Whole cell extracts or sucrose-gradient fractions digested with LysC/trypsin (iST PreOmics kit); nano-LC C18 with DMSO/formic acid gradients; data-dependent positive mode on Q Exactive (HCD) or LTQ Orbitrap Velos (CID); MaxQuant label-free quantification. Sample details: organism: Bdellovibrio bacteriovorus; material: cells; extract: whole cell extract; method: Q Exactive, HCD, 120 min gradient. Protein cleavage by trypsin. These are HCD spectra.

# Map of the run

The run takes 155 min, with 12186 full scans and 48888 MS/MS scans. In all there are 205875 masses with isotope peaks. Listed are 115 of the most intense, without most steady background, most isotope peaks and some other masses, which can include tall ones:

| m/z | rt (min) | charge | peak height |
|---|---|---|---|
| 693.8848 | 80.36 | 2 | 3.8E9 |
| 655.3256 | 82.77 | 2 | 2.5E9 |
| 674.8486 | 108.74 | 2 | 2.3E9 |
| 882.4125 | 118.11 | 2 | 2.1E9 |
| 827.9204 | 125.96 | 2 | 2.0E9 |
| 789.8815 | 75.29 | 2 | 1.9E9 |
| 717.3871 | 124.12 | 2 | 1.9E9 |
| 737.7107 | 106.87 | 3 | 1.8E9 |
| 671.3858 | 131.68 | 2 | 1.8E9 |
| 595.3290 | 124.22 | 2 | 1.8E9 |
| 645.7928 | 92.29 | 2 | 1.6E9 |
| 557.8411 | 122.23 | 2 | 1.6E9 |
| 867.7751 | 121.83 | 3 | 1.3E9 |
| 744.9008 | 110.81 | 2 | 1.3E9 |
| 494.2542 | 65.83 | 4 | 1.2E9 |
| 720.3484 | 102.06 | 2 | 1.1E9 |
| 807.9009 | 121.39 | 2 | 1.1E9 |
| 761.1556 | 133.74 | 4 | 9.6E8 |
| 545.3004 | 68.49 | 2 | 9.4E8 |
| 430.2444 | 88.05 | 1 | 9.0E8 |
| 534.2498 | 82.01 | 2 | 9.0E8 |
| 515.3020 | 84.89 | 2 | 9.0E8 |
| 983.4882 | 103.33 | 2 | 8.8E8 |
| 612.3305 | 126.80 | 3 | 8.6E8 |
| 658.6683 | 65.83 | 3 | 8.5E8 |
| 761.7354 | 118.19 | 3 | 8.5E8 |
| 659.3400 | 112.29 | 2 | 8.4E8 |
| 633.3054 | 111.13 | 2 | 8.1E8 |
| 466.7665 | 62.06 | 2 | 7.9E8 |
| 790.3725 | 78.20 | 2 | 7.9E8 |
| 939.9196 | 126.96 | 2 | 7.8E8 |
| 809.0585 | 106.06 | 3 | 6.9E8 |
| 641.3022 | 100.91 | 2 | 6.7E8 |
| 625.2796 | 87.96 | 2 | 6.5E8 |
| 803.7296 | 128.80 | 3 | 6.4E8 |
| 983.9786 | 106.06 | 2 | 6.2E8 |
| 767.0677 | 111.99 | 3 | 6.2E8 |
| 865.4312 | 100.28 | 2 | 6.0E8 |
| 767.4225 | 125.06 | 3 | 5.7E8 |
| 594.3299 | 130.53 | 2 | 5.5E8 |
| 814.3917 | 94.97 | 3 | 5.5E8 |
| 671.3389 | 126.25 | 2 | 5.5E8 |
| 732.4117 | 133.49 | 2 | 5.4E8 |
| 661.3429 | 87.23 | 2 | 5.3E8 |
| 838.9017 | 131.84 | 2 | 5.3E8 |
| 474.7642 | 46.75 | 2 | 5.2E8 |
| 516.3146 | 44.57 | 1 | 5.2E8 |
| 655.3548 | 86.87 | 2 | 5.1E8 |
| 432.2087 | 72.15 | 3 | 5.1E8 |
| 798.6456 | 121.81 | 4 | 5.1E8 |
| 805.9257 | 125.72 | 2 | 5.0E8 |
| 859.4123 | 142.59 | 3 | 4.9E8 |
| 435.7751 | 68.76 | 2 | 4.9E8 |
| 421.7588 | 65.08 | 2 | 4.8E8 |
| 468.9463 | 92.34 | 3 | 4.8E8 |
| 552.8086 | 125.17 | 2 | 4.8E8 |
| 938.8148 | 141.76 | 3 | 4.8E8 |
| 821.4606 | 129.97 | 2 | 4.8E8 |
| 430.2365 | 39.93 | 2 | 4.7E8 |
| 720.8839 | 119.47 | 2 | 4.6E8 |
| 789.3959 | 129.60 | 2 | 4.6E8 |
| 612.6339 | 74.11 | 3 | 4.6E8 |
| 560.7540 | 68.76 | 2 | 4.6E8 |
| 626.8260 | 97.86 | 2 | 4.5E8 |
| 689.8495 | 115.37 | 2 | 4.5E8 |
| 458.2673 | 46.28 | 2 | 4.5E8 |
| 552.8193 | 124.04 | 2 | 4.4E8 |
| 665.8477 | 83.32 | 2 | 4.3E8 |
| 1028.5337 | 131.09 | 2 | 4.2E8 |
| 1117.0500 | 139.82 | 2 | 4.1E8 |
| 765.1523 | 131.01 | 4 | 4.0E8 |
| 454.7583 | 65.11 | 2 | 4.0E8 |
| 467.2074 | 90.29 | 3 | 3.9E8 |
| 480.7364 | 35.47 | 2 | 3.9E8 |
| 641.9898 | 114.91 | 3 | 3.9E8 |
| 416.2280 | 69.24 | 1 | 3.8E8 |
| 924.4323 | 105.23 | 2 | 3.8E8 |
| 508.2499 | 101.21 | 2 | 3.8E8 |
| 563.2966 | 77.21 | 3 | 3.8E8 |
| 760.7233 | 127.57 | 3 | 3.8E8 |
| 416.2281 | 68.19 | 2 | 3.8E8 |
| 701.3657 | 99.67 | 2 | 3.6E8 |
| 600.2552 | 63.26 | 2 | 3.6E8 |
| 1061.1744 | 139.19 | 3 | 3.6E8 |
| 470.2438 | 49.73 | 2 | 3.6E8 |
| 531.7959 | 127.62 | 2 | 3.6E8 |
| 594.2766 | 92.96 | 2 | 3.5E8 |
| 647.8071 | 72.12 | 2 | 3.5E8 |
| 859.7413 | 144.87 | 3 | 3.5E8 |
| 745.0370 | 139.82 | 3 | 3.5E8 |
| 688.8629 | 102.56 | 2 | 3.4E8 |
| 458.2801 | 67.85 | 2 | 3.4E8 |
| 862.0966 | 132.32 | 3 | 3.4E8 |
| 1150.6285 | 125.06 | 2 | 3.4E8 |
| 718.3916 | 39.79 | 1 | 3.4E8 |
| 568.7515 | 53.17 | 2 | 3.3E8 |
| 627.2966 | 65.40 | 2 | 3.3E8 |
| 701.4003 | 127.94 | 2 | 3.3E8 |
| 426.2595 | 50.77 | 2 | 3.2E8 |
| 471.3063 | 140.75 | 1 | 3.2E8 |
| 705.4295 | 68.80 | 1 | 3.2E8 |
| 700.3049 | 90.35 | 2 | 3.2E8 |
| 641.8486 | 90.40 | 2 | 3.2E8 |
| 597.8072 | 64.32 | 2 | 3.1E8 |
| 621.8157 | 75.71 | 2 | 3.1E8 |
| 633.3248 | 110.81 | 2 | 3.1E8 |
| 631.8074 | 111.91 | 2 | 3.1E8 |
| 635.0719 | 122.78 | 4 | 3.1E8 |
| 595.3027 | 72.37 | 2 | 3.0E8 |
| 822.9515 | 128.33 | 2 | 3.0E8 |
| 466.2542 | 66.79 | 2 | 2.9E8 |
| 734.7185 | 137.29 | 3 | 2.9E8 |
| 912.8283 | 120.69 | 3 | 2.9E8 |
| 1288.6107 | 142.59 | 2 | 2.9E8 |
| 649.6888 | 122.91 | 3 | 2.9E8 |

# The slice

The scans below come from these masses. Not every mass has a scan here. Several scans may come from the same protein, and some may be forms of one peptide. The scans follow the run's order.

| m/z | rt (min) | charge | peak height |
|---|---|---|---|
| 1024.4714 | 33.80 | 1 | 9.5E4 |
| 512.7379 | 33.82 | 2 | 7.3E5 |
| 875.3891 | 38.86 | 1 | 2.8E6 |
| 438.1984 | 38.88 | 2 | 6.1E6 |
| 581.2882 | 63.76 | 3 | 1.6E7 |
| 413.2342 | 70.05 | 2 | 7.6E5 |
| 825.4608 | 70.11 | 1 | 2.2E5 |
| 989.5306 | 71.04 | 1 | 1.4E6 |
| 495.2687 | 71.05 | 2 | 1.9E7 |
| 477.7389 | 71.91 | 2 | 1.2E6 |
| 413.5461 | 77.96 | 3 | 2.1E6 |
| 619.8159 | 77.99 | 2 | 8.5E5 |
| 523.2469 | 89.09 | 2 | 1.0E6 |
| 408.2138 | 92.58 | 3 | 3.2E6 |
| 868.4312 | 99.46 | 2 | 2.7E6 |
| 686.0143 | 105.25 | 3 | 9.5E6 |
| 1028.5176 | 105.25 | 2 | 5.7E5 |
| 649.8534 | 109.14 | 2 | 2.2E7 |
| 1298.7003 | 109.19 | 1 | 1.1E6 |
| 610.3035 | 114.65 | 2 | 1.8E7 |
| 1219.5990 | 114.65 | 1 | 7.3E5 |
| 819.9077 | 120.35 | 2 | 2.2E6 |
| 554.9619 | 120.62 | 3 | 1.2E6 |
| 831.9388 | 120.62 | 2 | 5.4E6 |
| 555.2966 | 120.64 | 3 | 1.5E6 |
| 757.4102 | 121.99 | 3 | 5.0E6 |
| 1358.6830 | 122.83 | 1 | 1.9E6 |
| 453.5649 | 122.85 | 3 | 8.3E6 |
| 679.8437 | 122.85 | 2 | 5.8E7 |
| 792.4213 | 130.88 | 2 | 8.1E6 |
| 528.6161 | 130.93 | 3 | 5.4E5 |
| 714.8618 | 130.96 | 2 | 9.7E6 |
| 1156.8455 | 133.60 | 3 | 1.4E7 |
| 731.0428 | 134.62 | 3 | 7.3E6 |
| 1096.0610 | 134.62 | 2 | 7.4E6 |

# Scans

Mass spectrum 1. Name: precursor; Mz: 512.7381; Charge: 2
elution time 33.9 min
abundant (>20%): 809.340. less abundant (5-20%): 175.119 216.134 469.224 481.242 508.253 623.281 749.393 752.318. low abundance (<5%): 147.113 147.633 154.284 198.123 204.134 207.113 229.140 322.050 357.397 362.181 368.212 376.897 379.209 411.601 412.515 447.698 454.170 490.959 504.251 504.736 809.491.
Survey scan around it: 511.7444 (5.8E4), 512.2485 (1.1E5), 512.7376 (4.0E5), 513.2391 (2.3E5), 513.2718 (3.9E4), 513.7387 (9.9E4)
Peptide matches:
1. SKGEDEGFR | 99%
Peak annotations: 175.119 -> y1, 198.123 -> b2-H2O, 216.134 -> b2, 362.181 -> y3-NH3, 379.209 -> y3, 469.224 -> y8(2+), 508.253 -> y4, 623.281 -> y5, 752.318 -> y6, 809.340 -> y7

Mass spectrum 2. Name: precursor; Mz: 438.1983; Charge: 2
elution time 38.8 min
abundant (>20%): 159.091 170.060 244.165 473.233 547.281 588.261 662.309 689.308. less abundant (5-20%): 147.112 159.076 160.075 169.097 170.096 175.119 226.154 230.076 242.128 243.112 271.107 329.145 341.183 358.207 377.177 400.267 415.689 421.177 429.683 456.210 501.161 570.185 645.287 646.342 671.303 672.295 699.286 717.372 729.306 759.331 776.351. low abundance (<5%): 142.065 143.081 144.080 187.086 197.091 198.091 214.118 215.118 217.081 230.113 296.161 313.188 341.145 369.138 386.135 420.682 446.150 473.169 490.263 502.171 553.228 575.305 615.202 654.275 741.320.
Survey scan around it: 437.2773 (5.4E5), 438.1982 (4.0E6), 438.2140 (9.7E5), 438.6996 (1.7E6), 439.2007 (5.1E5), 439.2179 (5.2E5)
Peptide matches:
1. WTDDNPK | 99%
Peak annotations: 147.112 -> y1, 159.091 -> imm(W), 217.081 -> TD internal, 226.154 -> y2-H2O, 230.076 -> DN internal, 244.165 -> y2, 341.183 -> y3-NH3, 358.207 -> y3, 429.683 -> precursor-NH3(2+), 446.150 -> TDDN internal, 456.210 -> y4-NH3, 473.233 -> y4, 588.261 -> y5, 615.202 -> b5-NH3, 671.303 -> y6-H2O, 689.308 -> y6
Likely also present: VNDGISDR, 2+, precursor 438.21. Ions: 175.119 -> y1, 214.118 -> b2, 329.145 -> b3, 377.177 -> y3, 490.263 -> y4, 547.281 -> y5, 662.309 -> y6, 776.351 -> y7

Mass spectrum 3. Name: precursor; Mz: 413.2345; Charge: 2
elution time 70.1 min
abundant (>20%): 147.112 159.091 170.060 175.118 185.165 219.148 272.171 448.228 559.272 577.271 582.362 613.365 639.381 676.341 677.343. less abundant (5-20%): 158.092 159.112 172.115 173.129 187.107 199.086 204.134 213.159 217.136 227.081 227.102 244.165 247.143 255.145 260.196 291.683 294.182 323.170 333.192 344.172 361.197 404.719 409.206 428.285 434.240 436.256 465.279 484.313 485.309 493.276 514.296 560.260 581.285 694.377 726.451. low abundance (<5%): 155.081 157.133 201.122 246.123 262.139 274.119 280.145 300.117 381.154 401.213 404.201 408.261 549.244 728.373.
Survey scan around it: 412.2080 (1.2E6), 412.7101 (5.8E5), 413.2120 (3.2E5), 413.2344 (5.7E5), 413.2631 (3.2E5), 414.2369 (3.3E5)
Peptide matches:
1. WGPGPALK | 99%
Peak annotations: 147.112 -> y1, 159.091 -> imm(W), 260.196 -> y2, 291.683 -> y6(2+), 404.719 -> precursor-NH3(2+), 428.285 -> y4, 485.309 -> y5, 582.362 -> y6, 639.381 -> y7
Likely also present: VIVLEPR, 2+, precursor 413.26. Ions: 175.118 -> y1, 213.159 -> b2, 272.171 -> y2, 401.213 -> y3, 514.296 -> y4, 613.365 -> y5, 726.451 -> y6

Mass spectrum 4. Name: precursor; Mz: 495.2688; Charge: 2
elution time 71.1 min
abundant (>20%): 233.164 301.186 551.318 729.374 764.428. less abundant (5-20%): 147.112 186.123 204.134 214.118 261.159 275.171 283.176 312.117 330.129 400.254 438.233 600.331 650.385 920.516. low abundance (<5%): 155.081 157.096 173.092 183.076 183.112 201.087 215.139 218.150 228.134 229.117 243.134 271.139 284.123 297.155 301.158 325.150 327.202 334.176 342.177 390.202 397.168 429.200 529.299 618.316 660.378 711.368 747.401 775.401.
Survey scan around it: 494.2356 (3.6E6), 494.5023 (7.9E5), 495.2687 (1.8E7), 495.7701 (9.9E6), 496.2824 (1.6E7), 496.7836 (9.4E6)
Peptide matches:
1. FIEAEVPGK | 99%
Peak annotations: 147.112 -> y1, 155.081 -> PG internal, 173.092 -> EA-CO internal, 183.076 -> EA-H2O internal, 186.123 -> y2-H2O, 201.087 -> EA internal, 204.134 -> y2, 215.139 -> IE-CO internal, 229.117 -> EV internal, 233.164 -> a2, 243.134 -> IE internal, 261.159 -> b2, 283.176 -> y3-H2O, 301.186 -> y3, 312.117 -> EAE-H2O internal, 330.129 -> EAE internal, 390.202 -> b3, 400.254 -> y4, 529.299 -> y5, 600.331 -> y6, 711.368 -> y7-H2O, 729.374 -> y7

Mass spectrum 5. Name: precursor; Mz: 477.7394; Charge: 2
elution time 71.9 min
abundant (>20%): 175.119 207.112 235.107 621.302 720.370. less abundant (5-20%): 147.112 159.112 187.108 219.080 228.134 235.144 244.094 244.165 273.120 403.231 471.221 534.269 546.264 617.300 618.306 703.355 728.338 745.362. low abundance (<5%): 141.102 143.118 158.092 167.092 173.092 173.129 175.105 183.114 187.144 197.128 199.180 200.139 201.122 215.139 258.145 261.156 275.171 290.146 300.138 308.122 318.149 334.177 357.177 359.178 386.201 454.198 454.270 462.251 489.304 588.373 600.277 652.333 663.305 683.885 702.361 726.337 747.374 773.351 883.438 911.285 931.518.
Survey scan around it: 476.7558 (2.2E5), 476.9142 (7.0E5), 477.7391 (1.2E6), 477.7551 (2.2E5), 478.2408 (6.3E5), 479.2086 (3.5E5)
Peptide matches:
1. AYVSMIDR | 99%
Peak annotations: 158.092 -> y1-NH3, 159.112 -> VS-CO internal, 175.119 -> y1, 187.108 -> VS internal, 207.112 -> a2, 219.080 -> SM internal, 235.107 -> b2, 273.120 -> y2-NH3, 290.146 -> y2, 300.138 -> VSM-H2O internal, 318.149 -> VSM internal, 334.177 -> b3, 386.201 -> y3-NH3, 403.231 -> y3, 534.269 -> y4, 621.302 -> y5, 702.361 -> y6-H2O, 720.370 -> y6, 883.438 -> y7
Likely also present: NLNEIVQANQER, 3+, precursor 476.58. Ions: 228.134 -> b2, 471.221 -> b4, 546.264 -> y4, 617.300 -> y5, 745.362 -> y6

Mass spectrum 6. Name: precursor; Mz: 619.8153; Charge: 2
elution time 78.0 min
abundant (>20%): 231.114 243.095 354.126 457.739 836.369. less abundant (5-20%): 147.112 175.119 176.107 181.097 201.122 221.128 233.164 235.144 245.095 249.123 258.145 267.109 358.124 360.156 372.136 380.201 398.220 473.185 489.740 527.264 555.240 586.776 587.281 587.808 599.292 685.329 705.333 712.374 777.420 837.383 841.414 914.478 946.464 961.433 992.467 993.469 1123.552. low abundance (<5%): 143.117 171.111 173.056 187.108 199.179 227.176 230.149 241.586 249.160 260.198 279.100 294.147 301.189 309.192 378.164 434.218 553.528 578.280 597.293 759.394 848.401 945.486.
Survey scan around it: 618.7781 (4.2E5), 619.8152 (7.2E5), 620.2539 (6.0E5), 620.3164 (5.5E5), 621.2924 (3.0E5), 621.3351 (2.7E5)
Peptide matches:
1. FLHEISFAM(+15.99)K | 99%
Peak annotations: 147.112 -> y1, 230.149 -> y2-CH4SO, 233.164 -> a2, 294.147 -> y2, 301.189 -> y3-CH4SO, 398.220 -> b3, 457.739 -> y8-CH4SO(2+), 489.740 -> y8(2+), 527.264 -> b4, 599.292 -> y5, 712.374 -> y6, 777.420 -> y7-CH4SO, 841.414 -> y7, 914.478 -> y8-CH4SO, 945.486 -> b8

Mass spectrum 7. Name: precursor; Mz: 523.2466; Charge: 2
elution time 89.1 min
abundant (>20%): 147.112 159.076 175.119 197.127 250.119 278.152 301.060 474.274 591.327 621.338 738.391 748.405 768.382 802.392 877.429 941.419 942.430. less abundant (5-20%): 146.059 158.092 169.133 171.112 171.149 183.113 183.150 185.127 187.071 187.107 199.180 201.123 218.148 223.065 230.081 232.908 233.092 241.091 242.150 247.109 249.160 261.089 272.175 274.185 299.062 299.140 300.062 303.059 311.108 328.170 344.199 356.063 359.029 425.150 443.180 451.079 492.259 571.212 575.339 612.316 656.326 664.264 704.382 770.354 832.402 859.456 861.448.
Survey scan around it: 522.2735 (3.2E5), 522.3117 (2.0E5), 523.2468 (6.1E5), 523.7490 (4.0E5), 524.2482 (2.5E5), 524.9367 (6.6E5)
Peptide matches:
1. NYM(+15.99)FPVMK | 99%
Peak annotations: 147.112 -> y1, 250.119 -> a2, 261.089 -> b2-NH3, 278.152 -> y2, 328.170 -> PVM internal, 344.199 -> FPV internal, 425.150 -> b3, 474.274 -> y4, 621.338 -> y5, 704.382 -> y6-CH4SO, 768.382 -> y6

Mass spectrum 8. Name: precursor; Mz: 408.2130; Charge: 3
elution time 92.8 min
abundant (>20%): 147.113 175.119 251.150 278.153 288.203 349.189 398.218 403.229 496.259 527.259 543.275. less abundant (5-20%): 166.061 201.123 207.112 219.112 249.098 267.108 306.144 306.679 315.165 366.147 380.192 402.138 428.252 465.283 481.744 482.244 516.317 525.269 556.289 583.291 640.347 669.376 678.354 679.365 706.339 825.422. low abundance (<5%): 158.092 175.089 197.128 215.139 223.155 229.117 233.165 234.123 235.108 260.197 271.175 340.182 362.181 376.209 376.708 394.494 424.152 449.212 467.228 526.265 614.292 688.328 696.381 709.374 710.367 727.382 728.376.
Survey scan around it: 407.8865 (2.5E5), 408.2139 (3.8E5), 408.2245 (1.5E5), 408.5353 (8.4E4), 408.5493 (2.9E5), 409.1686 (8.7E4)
Relative to scan 6, the neutral mass is about 16.00 Da lighter. Shared peaks include scan 6's b3, b4 and y1. Shifted by that mass, divided by the ion's charge: that scan's y2 to 278.153, y5 to 583.291, y6 to 696.381, y7 to 825.422, y8(2+) to 481.744.
Peptide matches:
1. FLHEISFAMK | 99%
Peak annotations: 147.113 -> y1, 233.165 -> a2, 278.153 -> y2, 306.144 -> SFA internal, 340.182 -> y6-NH3(2+), 349.189 -> y3, 362.181 -> LHE-H2O internal, 380.192 -> LHE internal, 398.218 -> b3, 467.228 -> HEIS internal, 481.744 -> y8(2+), 482.244 -> y8(2+) M+1, 496.259 -> y4, 527.259 -> b4, 583.291 -> y5, 640.347 -> b5, 678.354 -> y6-H2O, 696.381 -> y6, 709.374 -> b6-H2O, 727.382 -> b6, 825.422 -> y7
Likely also present: KGELDYLDLR, 3+, precursor 407.89. Ions: 175.119 -> y1, 288.203 -> y2, 315.165 -> b3, 403.229 -> y3, 428.252 -> b4, 516.317 -> y4, 543.275 -> b5, 706.339 -> b6

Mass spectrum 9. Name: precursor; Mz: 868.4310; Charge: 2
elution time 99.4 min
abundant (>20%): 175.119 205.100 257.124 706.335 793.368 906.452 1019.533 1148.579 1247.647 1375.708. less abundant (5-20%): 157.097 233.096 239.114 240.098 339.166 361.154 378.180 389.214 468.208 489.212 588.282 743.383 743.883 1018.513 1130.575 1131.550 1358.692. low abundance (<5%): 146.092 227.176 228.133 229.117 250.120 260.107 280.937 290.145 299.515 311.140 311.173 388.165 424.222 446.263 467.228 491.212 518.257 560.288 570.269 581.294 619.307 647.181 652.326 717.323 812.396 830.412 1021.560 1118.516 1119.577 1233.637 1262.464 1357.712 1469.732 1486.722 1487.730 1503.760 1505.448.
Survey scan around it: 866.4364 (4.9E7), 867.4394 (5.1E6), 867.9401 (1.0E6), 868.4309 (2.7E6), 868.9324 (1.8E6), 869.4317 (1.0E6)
Peptide matches:
1. TMQQVEILSSTEVDR | 99%
Peak annotations: 175.119 -> y1, 205.100 -> a2, 227.176 -> IL internal, 228.133 -> QV internal, 229.117 -> VE internal, 233.096 -> b2, 257.124 -> QQ internal, 260.107 -> MQ internal, 290.145 -> y2, 361.154 -> b3, 388.165 -> MQQ internal, 389.214 -> y3, 489.212 -> b4, 518.257 -> y4, 560.288 -> a5, 570.269 -> b5-H2O, 588.282 -> b5, 619.307 -> y5, 706.335 -> y6, 717.323 -> b6, 743.383 -> y13-H2O(2+), 743.883 -> y13-H2O(2+) M+1, 793.368 -> y7, 812.396 -> b7-H2O, 830.412 -> b7, 906.452 -> y8, 1019.533 -> y9, 1130.575 -> y10-H2O, 1131.550 -> y10-NH3, 1148.579 -> y10, 1247.647 -> y11, 1375.708 -> y12, 1503.760 -> y13

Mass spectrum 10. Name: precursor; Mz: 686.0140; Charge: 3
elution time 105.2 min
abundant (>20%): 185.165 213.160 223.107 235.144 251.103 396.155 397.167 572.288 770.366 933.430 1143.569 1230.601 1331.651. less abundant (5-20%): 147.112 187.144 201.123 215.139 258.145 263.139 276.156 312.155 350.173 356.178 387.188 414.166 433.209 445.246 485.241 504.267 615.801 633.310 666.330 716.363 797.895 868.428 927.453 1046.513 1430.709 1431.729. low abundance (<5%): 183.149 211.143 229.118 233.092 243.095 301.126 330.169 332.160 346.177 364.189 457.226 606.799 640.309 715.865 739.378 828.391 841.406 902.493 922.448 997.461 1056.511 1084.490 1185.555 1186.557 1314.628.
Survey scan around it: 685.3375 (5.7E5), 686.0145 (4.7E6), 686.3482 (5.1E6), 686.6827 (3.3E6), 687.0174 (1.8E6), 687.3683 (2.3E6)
Peptide matches:
1. LVYSYVTSPLYHEVEEK | 99%
Peak annotations: 147.112 -> y1, 183.149 -> PL-CO internal, 185.165 -> a2, 201.123 -> VT internal, 211.143 -> PL internal, 213.160 -> b2, 223.107 -> YS-CO internal, 229.118 -> EV internal, 233.092 -> YS-H2O internal, 235.144 -> VY-CO internal, 251.103 -> YS internal, 258.145 -> y2-H2O, 263.139 -> VY internal, 276.156 -> y2, 332.160 -> VYS-H2O internal, 346.177 -> YVT-H2O internal, 350.173 -> VYS internal, 364.189 -> YVT internal, 387.188 -> y3-H2O, 396.155 -> YSY-H2O internal, 414.166 -> YSY internal, 445.246 -> b4-H2O, 504.267 -> y4, 572.288 -> y9(2+), 606.799 -> y10-H2O(2+), 615.801 -> y10(2+), 633.310 -> y5, 640.309 -> PLYHE internal, 666.330 -> y11(2+), 715.865 -> y12(2+), 739.378 -> PLYHEV internal, 770.366 -> y6, 922.448 -> y15(2+), 933.430 -> y7, 1046.513 -> y8, 1143.569 -> y9, 1230.601 -> y10, 1314.628 -> y11-NH3, 1331.651 -> y11, 1430.709 -> y12

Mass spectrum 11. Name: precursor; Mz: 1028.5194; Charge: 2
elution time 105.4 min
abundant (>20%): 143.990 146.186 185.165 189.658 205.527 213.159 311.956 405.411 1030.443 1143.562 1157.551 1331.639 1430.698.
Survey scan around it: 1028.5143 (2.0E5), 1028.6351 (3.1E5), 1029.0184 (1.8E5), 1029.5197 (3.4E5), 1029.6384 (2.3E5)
Same neutral mass as scan 10, at another charge and at about the same time. The peaks in common include that scan's b2, y9, y11 and y12.
Peptide matches:
1. LVYSYVTSPLYHEVEEK | 90%
Peak annotations: 185.165 -> a2, 213.159 -> b2, 1143.562 -> y9, 1331.639 -> y11, 1430.698 -> y12

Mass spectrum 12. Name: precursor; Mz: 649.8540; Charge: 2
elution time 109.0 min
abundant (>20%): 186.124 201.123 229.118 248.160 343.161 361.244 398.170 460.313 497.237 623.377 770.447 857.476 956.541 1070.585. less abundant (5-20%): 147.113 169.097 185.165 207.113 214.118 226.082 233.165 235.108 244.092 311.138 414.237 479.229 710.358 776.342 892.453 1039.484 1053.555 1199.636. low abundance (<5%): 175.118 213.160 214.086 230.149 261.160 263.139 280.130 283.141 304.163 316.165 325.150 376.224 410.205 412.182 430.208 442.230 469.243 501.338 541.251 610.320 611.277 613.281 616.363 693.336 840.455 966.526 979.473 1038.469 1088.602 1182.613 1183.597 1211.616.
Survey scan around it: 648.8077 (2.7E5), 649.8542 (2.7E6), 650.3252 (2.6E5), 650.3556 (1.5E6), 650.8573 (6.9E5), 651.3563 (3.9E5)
Peptide matches:
1. VENVSFYVLTK | 99%
Peak annotations: 147.113 -> y1, 185.165 -> VL-CO internal, 186.124 -> NV-CO internal, 201.123 -> a2, 207.113 -> SF-CO internal, 213.160 -> VL internal, 214.118 -> NV internal, 226.082 -> EN-H2O internal, 229.118 -> b2, 230.149 -> y2-H2O, 235.108 -> SF internal, 244.092 -> EN internal, 248.160 -> y2, 263.139 -> YV internal, 311.138 -> FY internal, 325.150 -> b3-H2O, 343.161 -> b3, 361.244 -> y3, 376.224 -> YVL internal, 398.170 -> SFY internal, 410.205 -> FYV internal, 414.237 -> a4, 442.230 -> b4, 460.313 -> y4, 497.237 -> VSFY internal, 623.377 -> y5, 770.447 -> y6, 840.455 -> y7-NH3, 857.476 -> y7, 956.541 -> y8, 1053.555 -> y9-NH3, 1070.585 -> y9, 1182.613 -> y10-NH3, 1199.636 -> y10

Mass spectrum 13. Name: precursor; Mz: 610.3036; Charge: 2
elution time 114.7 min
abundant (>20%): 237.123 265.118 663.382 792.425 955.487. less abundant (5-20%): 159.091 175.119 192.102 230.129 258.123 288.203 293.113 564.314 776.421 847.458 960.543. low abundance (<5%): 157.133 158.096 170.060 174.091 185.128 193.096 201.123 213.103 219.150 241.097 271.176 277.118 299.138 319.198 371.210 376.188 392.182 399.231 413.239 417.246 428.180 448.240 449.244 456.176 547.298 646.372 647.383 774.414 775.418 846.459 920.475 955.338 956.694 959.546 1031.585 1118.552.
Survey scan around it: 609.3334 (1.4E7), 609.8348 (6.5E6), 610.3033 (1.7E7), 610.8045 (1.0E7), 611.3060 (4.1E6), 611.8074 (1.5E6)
Peptide matches:
1. TYYEVFEIR | 99%
Peak annotations: 175.119 -> y1, 237.123 -> a2, 265.118 -> b2, 271.176 -> y2-NH3, 277.118 -> FE internal, 288.203 -> y2, 293.113 -> YE internal, 376.188 -> EVF internal, 392.182 -> YEV internal, 399.231 -> y3-H2O, 417.246 -> y3, 428.180 -> b3, 456.176 -> YYE internal, 564.314 -> y4, 663.382 -> y5, 774.414 -> y6-H2O, 792.425 -> y6, 955.487 -> y7, 1118.552 -> y8
Likely also present: WALAEVVETAK, 2+, precursor 608.83. Ions: 258.123 -> b2, 319.198 -> y3, 371.210 -> b3, 448.240 -> y4, 646.372 -> y6, 775.418 -> y7, 846.459 -> y8, 959.546 -> y9

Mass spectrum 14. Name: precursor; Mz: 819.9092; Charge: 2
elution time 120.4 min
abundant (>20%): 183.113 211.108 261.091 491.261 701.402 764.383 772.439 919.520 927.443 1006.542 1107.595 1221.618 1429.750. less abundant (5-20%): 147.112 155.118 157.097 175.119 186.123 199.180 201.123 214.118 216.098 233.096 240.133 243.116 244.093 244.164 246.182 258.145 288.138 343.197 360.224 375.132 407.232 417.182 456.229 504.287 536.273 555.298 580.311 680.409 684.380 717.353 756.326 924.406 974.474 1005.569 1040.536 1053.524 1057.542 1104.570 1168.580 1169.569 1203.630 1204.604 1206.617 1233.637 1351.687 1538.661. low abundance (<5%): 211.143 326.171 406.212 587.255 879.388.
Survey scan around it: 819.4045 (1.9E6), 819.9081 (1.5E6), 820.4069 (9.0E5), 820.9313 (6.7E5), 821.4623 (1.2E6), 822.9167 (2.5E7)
Peptide matches:
1. GVMENTSFAPLMNVK via the M+1 peak | 99%
Peak annotations: 147.112 -> y1, 157.097 -> b2, 186.123 -> NV-CO internal, 211.143 -> PL internal, 214.118 -> NV internal, 216.098 -> NT internal, 233.096 -> ME-CO internal, 244.093 -> EN internal, 246.182 -> y2, 261.091 -> ME internal, 288.138 -> b3, 343.197 -> y3-NH3, 360.224 -> y3, 375.132 -> MEN internal, 417.182 -> b4, 456.229 -> PLMN internal, 491.261 -> y4, 555.298 -> PLMNV internal, 684.380 -> y6-NH3, 701.402 -> y6, 772.439 -> y7, 919.520 -> y8, 1006.542 -> y9, 1107.595 -> y10, 1203.630 -> y11-H2O, 1204.604 -> y11-NH3, 1221.618 -> y11

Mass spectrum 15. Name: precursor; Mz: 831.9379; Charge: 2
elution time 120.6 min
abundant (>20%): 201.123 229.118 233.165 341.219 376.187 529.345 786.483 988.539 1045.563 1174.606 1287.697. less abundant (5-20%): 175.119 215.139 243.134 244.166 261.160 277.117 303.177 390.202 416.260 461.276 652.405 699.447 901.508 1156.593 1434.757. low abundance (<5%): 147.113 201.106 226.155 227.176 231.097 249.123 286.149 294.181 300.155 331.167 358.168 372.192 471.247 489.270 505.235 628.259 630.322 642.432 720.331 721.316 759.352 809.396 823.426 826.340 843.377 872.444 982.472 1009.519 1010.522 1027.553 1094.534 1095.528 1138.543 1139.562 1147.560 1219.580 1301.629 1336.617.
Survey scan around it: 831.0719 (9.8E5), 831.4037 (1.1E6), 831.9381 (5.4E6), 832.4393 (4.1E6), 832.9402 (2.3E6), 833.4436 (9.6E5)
Peptide matches:
1. VEFIEGSDSGILLQR | 99%
Peak annotations: 175.119 -> y1, 201.123 -> a2, 215.139 -> IE-CO internal, 227.176 -> IL internal, 229.118 -> b2, 233.165 -> FI-CO internal, 243.134 -> IE internal, 249.123 -> EF-CO internal, 261.160 -> FI internal, 277.117 -> EF internal, 286.149 -> y2-NH3, 300.155 -> IEG internal, 303.177 -> y2, 372.192 -> EFI-H2O internal, 376.187 -> b3, 390.202 -> EFI internal, 416.260 -> y3, 461.276 -> a4, 489.270 -> b4, 529.345 -> y4, 642.432 -> y5, 699.447 -> y6, 786.483 -> y7, 823.426 -> precursor-NH3(2+), 901.508 -> y8, 988.539 -> y9, 1027.553 -> y10-H2O, 1045.563 -> y10, 1156.593 -> y11-H2O, 1174.606 -> y11, 1287.697 -> y12, 1434.757 -> y13

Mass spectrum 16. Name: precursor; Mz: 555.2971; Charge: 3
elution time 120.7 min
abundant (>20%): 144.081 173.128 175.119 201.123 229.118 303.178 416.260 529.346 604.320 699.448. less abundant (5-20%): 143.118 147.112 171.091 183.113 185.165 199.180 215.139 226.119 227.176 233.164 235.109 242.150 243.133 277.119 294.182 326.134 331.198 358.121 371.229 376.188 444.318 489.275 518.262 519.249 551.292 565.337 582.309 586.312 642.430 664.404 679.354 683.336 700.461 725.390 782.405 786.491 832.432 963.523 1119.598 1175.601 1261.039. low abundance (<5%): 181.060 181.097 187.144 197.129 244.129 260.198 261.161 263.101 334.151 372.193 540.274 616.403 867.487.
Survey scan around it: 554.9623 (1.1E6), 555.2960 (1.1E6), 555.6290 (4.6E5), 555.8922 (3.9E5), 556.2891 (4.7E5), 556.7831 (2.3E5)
Peptide matches:
1. VEFIEGSDSGILLQR via the M+1 peak | 99%
Peak annotations: 175.119 -> y1, 199.180 -> IL-CO internal, 201.123 -> a2, 215.139 -> IE-CO internal, 227.176 -> IL internal, 229.118 -> b2, 233.164 -> FI-CO internal, 242.150 -> LQ internal, 243.133 -> IE internal, 261.161 -> FI internal, 277.119 -> EF internal, 303.178 -> y2, 371.229 -> SGIL internal, 376.188 -> b3, 416.260 -> y3, 489.275 -> b4, 519.249 -> EFIE internal, 529.346 -> y4, 642.430 -> y5, 699.448 -> y6, 782.405 -> y14(2+), 786.491 -> y7

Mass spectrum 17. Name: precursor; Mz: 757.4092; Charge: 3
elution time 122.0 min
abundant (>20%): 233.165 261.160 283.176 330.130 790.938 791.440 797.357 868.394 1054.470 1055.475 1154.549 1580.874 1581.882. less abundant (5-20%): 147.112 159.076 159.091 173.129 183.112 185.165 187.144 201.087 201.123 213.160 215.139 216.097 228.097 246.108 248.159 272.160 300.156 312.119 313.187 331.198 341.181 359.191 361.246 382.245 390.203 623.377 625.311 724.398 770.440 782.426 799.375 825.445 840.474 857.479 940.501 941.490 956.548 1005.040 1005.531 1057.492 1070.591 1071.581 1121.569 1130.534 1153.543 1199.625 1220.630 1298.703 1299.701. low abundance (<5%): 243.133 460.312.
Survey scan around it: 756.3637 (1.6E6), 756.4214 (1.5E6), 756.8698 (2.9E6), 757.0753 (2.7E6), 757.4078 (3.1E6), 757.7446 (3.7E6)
Peptide matches:
1. FIEAEVPGKVENVSFYVLTK via the M+1 peak | 99%
Peak annotations: 147.112 -> y1, 233.165 -> a2, 248.159 -> y2, 261.160 -> b2, 283.176 -> PGK internal, 300.156 -> AEV internal, 312.119 -> EAE-H2O internal, 330.130 -> EAE internal, 361.246 -> y3, 382.245 -> VPGK internal, 390.203 -> b3, 460.312 -> y4, 623.377 -> y5, 770.440 -> y6, 782.426 -> y14-NH3(2+), 790.938 -> y14(2+), 791.440 -> y14(2+) M+1, 840.474 -> y15(2+), 857.479 -> y7, 940.501 -> y17(2+), 956.548 -> y8, 1005.040 -> y18(2+), 1070.591 -> b10, 1199.625 -> b11, 1298.703 -> y11, 1299.701 -> y11 M+1, 1580.874 -> y14, 1581.882 -> y14 M+1

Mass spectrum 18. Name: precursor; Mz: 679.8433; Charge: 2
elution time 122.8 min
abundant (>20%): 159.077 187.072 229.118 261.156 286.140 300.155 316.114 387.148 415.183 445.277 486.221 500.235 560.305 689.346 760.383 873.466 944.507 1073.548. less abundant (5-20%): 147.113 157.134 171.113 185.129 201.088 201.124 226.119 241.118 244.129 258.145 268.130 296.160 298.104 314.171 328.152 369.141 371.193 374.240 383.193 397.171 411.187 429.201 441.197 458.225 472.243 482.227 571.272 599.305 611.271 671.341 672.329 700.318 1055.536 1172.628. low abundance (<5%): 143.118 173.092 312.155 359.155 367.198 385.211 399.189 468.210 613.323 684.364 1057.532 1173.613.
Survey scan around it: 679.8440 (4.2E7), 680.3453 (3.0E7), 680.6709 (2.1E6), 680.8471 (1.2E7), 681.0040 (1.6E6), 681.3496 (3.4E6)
Peptide matches:
1. DAVEALAEDALNK | 99%
Peak annotations: 143.118 -> AV-CO internal, 147.113 -> y1, 157.134 -> AL-CO internal, 159.077 -> a2, 171.113 -> AV internal, 173.092 -> EA-CO internal, 185.129 -> AL internal, 187.072 -> b2, 201.088 -> EA internal, 201.124 -> VE-CO internal, 229.118 -> VE internal, 244.129 -> y2-NH3, 258.145 -> a3, 261.156 -> y2, 268.130 -> b3-H2O, 286.140 -> b3, 296.160 -> EAL-H2O internal, 298.104 -> AED-H2O internal, 300.155 -> AVE internal, 314.171 -> EAL internal, 316.114 -> AED internal, 371.193 -> AVEA internal, 374.240 -> y3, 385.211 -> EALA internal, 387.148 -> AEDA internal, 397.171 -> b4-H2O, 415.183 -> b4, 429.201 -> LAED internal, 445.277 -> y4, 458.225 -> a5, 468.210 -> b5-H2O, 486.221 -> b5, 560.305 -> y5, 599.305 -> b6, 613.323 -> y12-H2O(2+), 689.346 -> y6, 760.383 -> y7, 873.466 -> y8, 944.507 -> y9, 1055.536 -> y10-H2O, 1073.548 -> y10

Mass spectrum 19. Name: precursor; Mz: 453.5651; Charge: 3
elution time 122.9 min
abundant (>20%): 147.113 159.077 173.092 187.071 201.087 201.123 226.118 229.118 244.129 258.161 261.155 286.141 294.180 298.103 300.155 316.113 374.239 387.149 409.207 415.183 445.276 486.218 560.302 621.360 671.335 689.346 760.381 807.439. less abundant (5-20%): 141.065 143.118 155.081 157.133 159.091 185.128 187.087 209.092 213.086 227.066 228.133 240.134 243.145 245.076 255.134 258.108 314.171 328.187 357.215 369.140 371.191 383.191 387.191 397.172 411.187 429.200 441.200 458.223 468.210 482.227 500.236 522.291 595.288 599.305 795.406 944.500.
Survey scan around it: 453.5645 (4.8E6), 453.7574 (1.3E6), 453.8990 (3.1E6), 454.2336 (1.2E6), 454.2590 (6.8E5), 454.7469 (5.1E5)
Same neutral mass as scan 18, in a different charge state and at about the same time. The peaks in common include that scan's y1, y2, y3, y4, y5, y6, y7 and y9.
Peptide matches:
1. DAVEALAEDALNK | 99%
Peak annotations: 147.113 -> y1, 157.133 -> AL-CO internal, 159.077 -> a2, 173.092 -> EA-CO internal, 185.128 -> AL internal, 187.071 -> b2, 201.087 -> EA internal, 201.123 -> VE-CO internal, 227.066 -> ED-H2O internal, 228.133 -> LN internal, 229.118 -> VE internal, 243.145 -> y2-H2O, 244.129 -> y2-NH3, 245.076 -> ED internal, 261.155 -> y2, 286.141 -> b3, 298.103 -> AED-H2O internal, 300.155 -> AVE internal, 314.171 -> EAL internal, 316.113 -> AED internal, 357.215 -> y3-NH3, 371.191 -> AVEA internal, 374.239 -> y3, 387.149 -> AEDA internal, 397.172 -> b4-H2O, 415.183 -> b4, 429.200 -> LAED internal, 445.276 -> y4, 458.223 -> a5, 468.210 -> b5-H2O, 486.218 -> b5, 560.302 -> y5, 599.305 -> b6, 671.335 -> y6-H2O, 689.346 -> y6, 760.381 -> y7, 944.500 -> y9

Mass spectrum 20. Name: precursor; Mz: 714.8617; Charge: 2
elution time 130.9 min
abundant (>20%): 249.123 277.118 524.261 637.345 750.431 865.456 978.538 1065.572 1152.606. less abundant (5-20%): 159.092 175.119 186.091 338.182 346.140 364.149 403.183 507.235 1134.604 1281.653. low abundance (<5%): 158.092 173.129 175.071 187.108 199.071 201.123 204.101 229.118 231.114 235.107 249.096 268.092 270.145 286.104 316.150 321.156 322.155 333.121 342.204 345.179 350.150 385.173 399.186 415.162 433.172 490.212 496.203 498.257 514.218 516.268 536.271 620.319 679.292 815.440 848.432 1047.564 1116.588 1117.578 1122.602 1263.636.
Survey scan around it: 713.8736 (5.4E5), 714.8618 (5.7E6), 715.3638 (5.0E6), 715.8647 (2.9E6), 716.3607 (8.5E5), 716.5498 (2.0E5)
Peptide matches:
1. FESSLDLLWYR | 99%
Peak annotations: 158.092 -> y1-NH3, 159.092 -> imm(W), 173.129 -> SL-CO internal, 175.071 -> SS internal, 175.119 -> y1, 201.123 -> SL internal, 229.118 -> LD internal, 249.123 -> a2, 277.118 -> b2, 316.150 -> SLD internal, 321.156 -> y2-NH3, 322.155 -> WY-CO internal, 338.182 -> y2, 342.204 -> LDL internal, 346.140 -> b3-H2O, 350.150 -> WY internal, 364.149 -> b3, 403.183 -> SSLD internal, 433.172 -> b4-H2O, 507.235 -> y3-NH3, 524.261 -> y3, 620.319 -> y4-NH3, 637.345 -> y4, 679.292 -> b6, 750.431 -> y5, 848.432 -> y6-NH3, 865.456 -> y6, 978.538 -> y7, 1047.564 -> y8-H2O, 1065.572 -> y8, 1134.604 -> y9-H2O, 1152.606 -> y9, 1263.636 -> y10-H2O, 1281.653 -> y10

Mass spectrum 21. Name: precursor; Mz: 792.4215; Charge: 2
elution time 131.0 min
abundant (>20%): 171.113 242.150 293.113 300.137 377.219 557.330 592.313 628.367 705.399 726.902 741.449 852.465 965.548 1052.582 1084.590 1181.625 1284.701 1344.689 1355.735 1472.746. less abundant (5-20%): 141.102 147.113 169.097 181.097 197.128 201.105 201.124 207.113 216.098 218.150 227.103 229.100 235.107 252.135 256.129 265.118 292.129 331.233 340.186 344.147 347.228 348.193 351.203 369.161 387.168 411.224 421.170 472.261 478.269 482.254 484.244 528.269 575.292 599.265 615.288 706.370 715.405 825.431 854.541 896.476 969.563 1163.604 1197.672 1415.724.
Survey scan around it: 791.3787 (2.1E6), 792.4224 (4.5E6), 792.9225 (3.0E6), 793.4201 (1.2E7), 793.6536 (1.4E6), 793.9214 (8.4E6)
Peptide matches:
1. MPASLDDLLAPELAK | 99%
Peak annotations: 147.113 -> y1, 201.105 -> a2, 201.124 -> y2-NH3, 218.150 -> y2, 229.100 -> b2, 256.129 -> PAS internal, 300.137 -> b3, 331.233 -> y3, 340.186 -> PEL internal, 344.147 -> LDD internal, 369.161 -> b4-H2O, 387.168 -> b4, 411.224 -> LAPE internal, 557.330 -> y5, 599.265 -> PASLDD internal, 615.288 -> b6, 628.367 -> y6, 726.902 -> y14(2+), 741.449 -> y7, 854.541 -> y8, 969.563 -> y9, 1084.590 -> y10, 1197.672 -> y11, 1284.701 -> y12, 1355.735 -> y13

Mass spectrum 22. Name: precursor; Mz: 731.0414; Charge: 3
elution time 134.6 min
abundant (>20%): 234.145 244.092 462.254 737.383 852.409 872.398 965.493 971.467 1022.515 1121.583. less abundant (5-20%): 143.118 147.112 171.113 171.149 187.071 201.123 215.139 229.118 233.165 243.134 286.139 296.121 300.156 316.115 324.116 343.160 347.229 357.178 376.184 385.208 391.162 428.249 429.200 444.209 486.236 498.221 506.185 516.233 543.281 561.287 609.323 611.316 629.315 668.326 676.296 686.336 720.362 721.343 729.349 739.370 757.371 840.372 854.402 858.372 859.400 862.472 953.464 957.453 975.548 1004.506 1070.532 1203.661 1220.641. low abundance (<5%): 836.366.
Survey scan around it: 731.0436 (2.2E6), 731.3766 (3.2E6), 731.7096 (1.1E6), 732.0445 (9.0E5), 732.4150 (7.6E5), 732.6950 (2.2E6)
Peptide matches:
1. IEGESLGADVVVGLDQFDLSK | 70%
2. IEGESLGADVVVGLDQFDISK | 25%
Peak annotations (best match): 143.118 -> LG-CO internal, 147.112 -> y1, 171.113 -> LG internal, 187.071 -> EG internal, 201.123 -> SL internal, 215.139 -> a2, 229.118 -> LD internal, 234.145 -> y2, 243.134 -> b2, 244.092 -> DQ internal, 286.139 -> ADV internal, 300.156 -> b3, 316.115 -> EGE internal, 343.160 -> GADV internal, 347.229 -> y3, 357.178 -> LDQ internal, 376.184 -> FDL internal, 385.208 -> ADVV internal, 391.162 -> DQF internal, 429.200 -> b4, 462.254 -> y4, 498.221 -> b5-H2O, 506.185 -> DQFD internal, 516.233 -> b5, 609.323 -> y5, 629.315 -> b6, 668.326 -> b7-H2O, 686.336 -> b7, 720.362 -> y6-NH3, 737.383 -> y6, 757.371 -> b8, 852.409 -> y7, 872.398 -> b9, 953.464 -> b10-H2O, 965.493 -> y8, 971.467 -> b10, 1004.506 -> y9-H2O, 1022.515 -> y9, 1070.532 -> b11, 1121.583 -> y10, 1220.641 -> y11

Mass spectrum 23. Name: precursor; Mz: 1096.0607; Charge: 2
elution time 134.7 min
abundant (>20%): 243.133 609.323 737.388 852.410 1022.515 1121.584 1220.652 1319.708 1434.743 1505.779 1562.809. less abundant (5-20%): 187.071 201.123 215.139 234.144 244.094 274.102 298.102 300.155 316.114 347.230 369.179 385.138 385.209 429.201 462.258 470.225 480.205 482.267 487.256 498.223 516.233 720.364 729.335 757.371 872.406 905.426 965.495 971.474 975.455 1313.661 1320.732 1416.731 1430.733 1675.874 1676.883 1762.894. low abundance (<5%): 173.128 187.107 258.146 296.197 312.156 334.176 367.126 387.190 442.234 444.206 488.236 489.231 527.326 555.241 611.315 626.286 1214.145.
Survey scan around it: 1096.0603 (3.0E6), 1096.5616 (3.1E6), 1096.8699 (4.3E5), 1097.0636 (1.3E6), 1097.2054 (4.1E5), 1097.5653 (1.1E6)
Peptide matches:
1. IEGESLGADVVVGLDQFDLSK | 70%
2. IEGESLGADVVVGLDQFDISK | 25%
Peak annotations (best match): 173.128 -> SL-CO internal, 187.071 -> EG internal, 201.123 -> SL internal, 215.139 -> a2, 234.144 -> y2, 243.133 -> b2, 244.094 -> DQ internal, 258.146 -> SLG internal, 274.102 -> GES internal, 298.102 -> EGE-H2O internal, 300.155 -> b3, 316.114 -> EGE internal, 347.230 -> y3, 385.209 -> ADVV internal, 387.190 -> GESL internal, 429.201 -> b4, 462.258 -> y4, 488.236 -> a5, 498.223 -> b5-H2O, 516.233 -> b5, 609.323 -> y5, 720.364 -> y6-NH3, 737.388 -> y6, 757.371 -> b8, 852.410 -> y7, 872.406 -> b9, 965.495 -> y8, 971.474 -> b10, 1022.515 -> y9, 1121.584 -> y10, 1220.652 -> y11, 1319.708 -> y12, 1416.731 -> y13-H2O, 1434.743 -> y13, 1505.779 -> y14, 1562.809 -> y15, 1675.874 -> y16, 1676.883 -> y16 M+1, 1762.894 -> y17

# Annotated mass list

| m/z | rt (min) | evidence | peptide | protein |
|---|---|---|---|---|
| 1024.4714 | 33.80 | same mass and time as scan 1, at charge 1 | SKGEDEGFR | thiB |
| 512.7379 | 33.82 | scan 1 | SKGEDEGFR | thiB |
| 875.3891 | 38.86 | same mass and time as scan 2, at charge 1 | WTDDNPK | MotA/TolQ/ExbB proton channel domain-containing protein (Q6MNS0) |
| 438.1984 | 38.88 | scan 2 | WTDDNPK | MotA/TolQ/ExbB proton channel domain-containing protein (Q6MNS0) |
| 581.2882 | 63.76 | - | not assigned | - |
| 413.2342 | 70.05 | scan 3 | WGPGPALK | thiB |
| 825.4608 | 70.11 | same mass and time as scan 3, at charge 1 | WGPGPALK | thiB |
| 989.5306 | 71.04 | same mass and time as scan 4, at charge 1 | FIEAEVPGK | MotA/TolQ/ExbB proton channel domain-containing protein (Q6MNS0) |
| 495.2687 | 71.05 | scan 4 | FIEAEVPGK | MotA/TolQ/ExbB proton channel domain-containing protein (Q6MNS0) |
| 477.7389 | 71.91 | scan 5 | AYVSMIDR | MotA/TolQ/ExbB proton channel domain-containing protein (Q6MNS0) |
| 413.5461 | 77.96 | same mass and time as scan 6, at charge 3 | FLHEISFAM(+15.99)K | MotA/TolQ/ExbB proton channel domain-containing protein (Q6MNS0) |
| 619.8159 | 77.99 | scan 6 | FLHEISFAM(+15.99)K | MotA/TolQ/ExbB proton channel domain-containing protein (Q6MNS0) |
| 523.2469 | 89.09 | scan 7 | NYM(+15.99)FPVMK | thiB |
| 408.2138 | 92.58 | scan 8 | FLHEISFAMK | MotA/TolQ/ExbB proton channel domain-containing protein (Q6MNS0) |
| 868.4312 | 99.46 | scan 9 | TMQQVEILSSTEVDR | thiB |
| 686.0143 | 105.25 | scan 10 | LVYSYVTSPLYHEVEEK | thiB |
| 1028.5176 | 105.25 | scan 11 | LVYSYVTSPLYHEVEEK | thiB |
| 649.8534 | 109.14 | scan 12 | VENVSFYVLTK | MotA/TolQ/ExbB proton channel domain-containing protein (Q6MNS0) |
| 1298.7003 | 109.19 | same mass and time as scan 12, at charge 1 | VENVSFYVLTK | MotA/TolQ/ExbB proton channel domain-containing protein (Q6MNS0) |
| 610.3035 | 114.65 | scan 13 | TYYEVFEIR | MotA/TolQ/ExbB proton channel domain-containing protein (Q6MNS0) |
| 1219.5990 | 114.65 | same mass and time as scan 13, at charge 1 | TYYEVFEIR | MotA/TolQ/ExbB proton channel domain-containing protein (Q6MNS0) |
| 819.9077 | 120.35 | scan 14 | GVMENTSFAPLMNVK via the M+1 peak | thiB |
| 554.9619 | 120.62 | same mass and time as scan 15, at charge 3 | VEFIEGSDSGILLQR | thiB |
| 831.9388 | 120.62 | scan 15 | VEFIEGSDSGILLQR | thiB |
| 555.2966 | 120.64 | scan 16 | VEFIEGSDSGILLQR via the M+1 peak | thiB |
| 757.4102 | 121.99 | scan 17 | FIEAEVPGKVENVSFYVLTK via the M+1 peak | MotA/TolQ/ExbB proton channel domain-containing protein (Q6MNS0) |
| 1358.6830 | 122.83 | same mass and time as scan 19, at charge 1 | DAVEALAEDALNK | MotA/TolQ/ExbB proton channel domain-containing protein (Q6MNS0) |
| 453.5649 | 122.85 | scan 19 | DAVEALAEDALNK | MotA/TolQ/ExbB proton channel domain-containing protein (Q6MNS0) |
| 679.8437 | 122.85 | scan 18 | DAVEALAEDALNK | MotA/TolQ/ExbB proton channel domain-containing protein (Q6MNS0) |
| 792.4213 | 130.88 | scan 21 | MPASLDDLLAPELAK | thiB |
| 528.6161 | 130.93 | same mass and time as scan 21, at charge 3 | MPASLDDLLAPELAK | thiB |
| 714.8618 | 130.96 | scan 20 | FESSLDLLWYR | MotA/TolQ/ExbB proton channel domain-containing protein (Q6MNS0) |
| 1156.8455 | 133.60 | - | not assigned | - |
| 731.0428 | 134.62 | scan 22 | IEGESLGADVVVGLDQFDLSK (I or L uncertain) | thiB |
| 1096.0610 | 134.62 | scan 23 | IEGESLGADVVVGLDQFDLSK (I or L uncertain) | thiB |

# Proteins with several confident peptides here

- Scans 1, 3, 7, 9, 10, 11, 14, 15, 16, 21, 22 and 23: 9 peptides of Thiamine ABC transporter (thiB, Q6MQ87). These scans cover residues 47-54, 65-79, 82-102, 152-166, 189-197, 227-243 and 295-332 of its 346 residues.
- Scans 2, 4, 5, 6, 8, 12, 13, 17, 18, 19 and 20: 9 peptides of MotA/TolQ/ExbB proton channel domain-containing protein (Bd1168, Q6MNS0). These scans cover residues 53-72, 78-86, 127-133, 208-217, 241-259 and 277-289 of its 301 residues.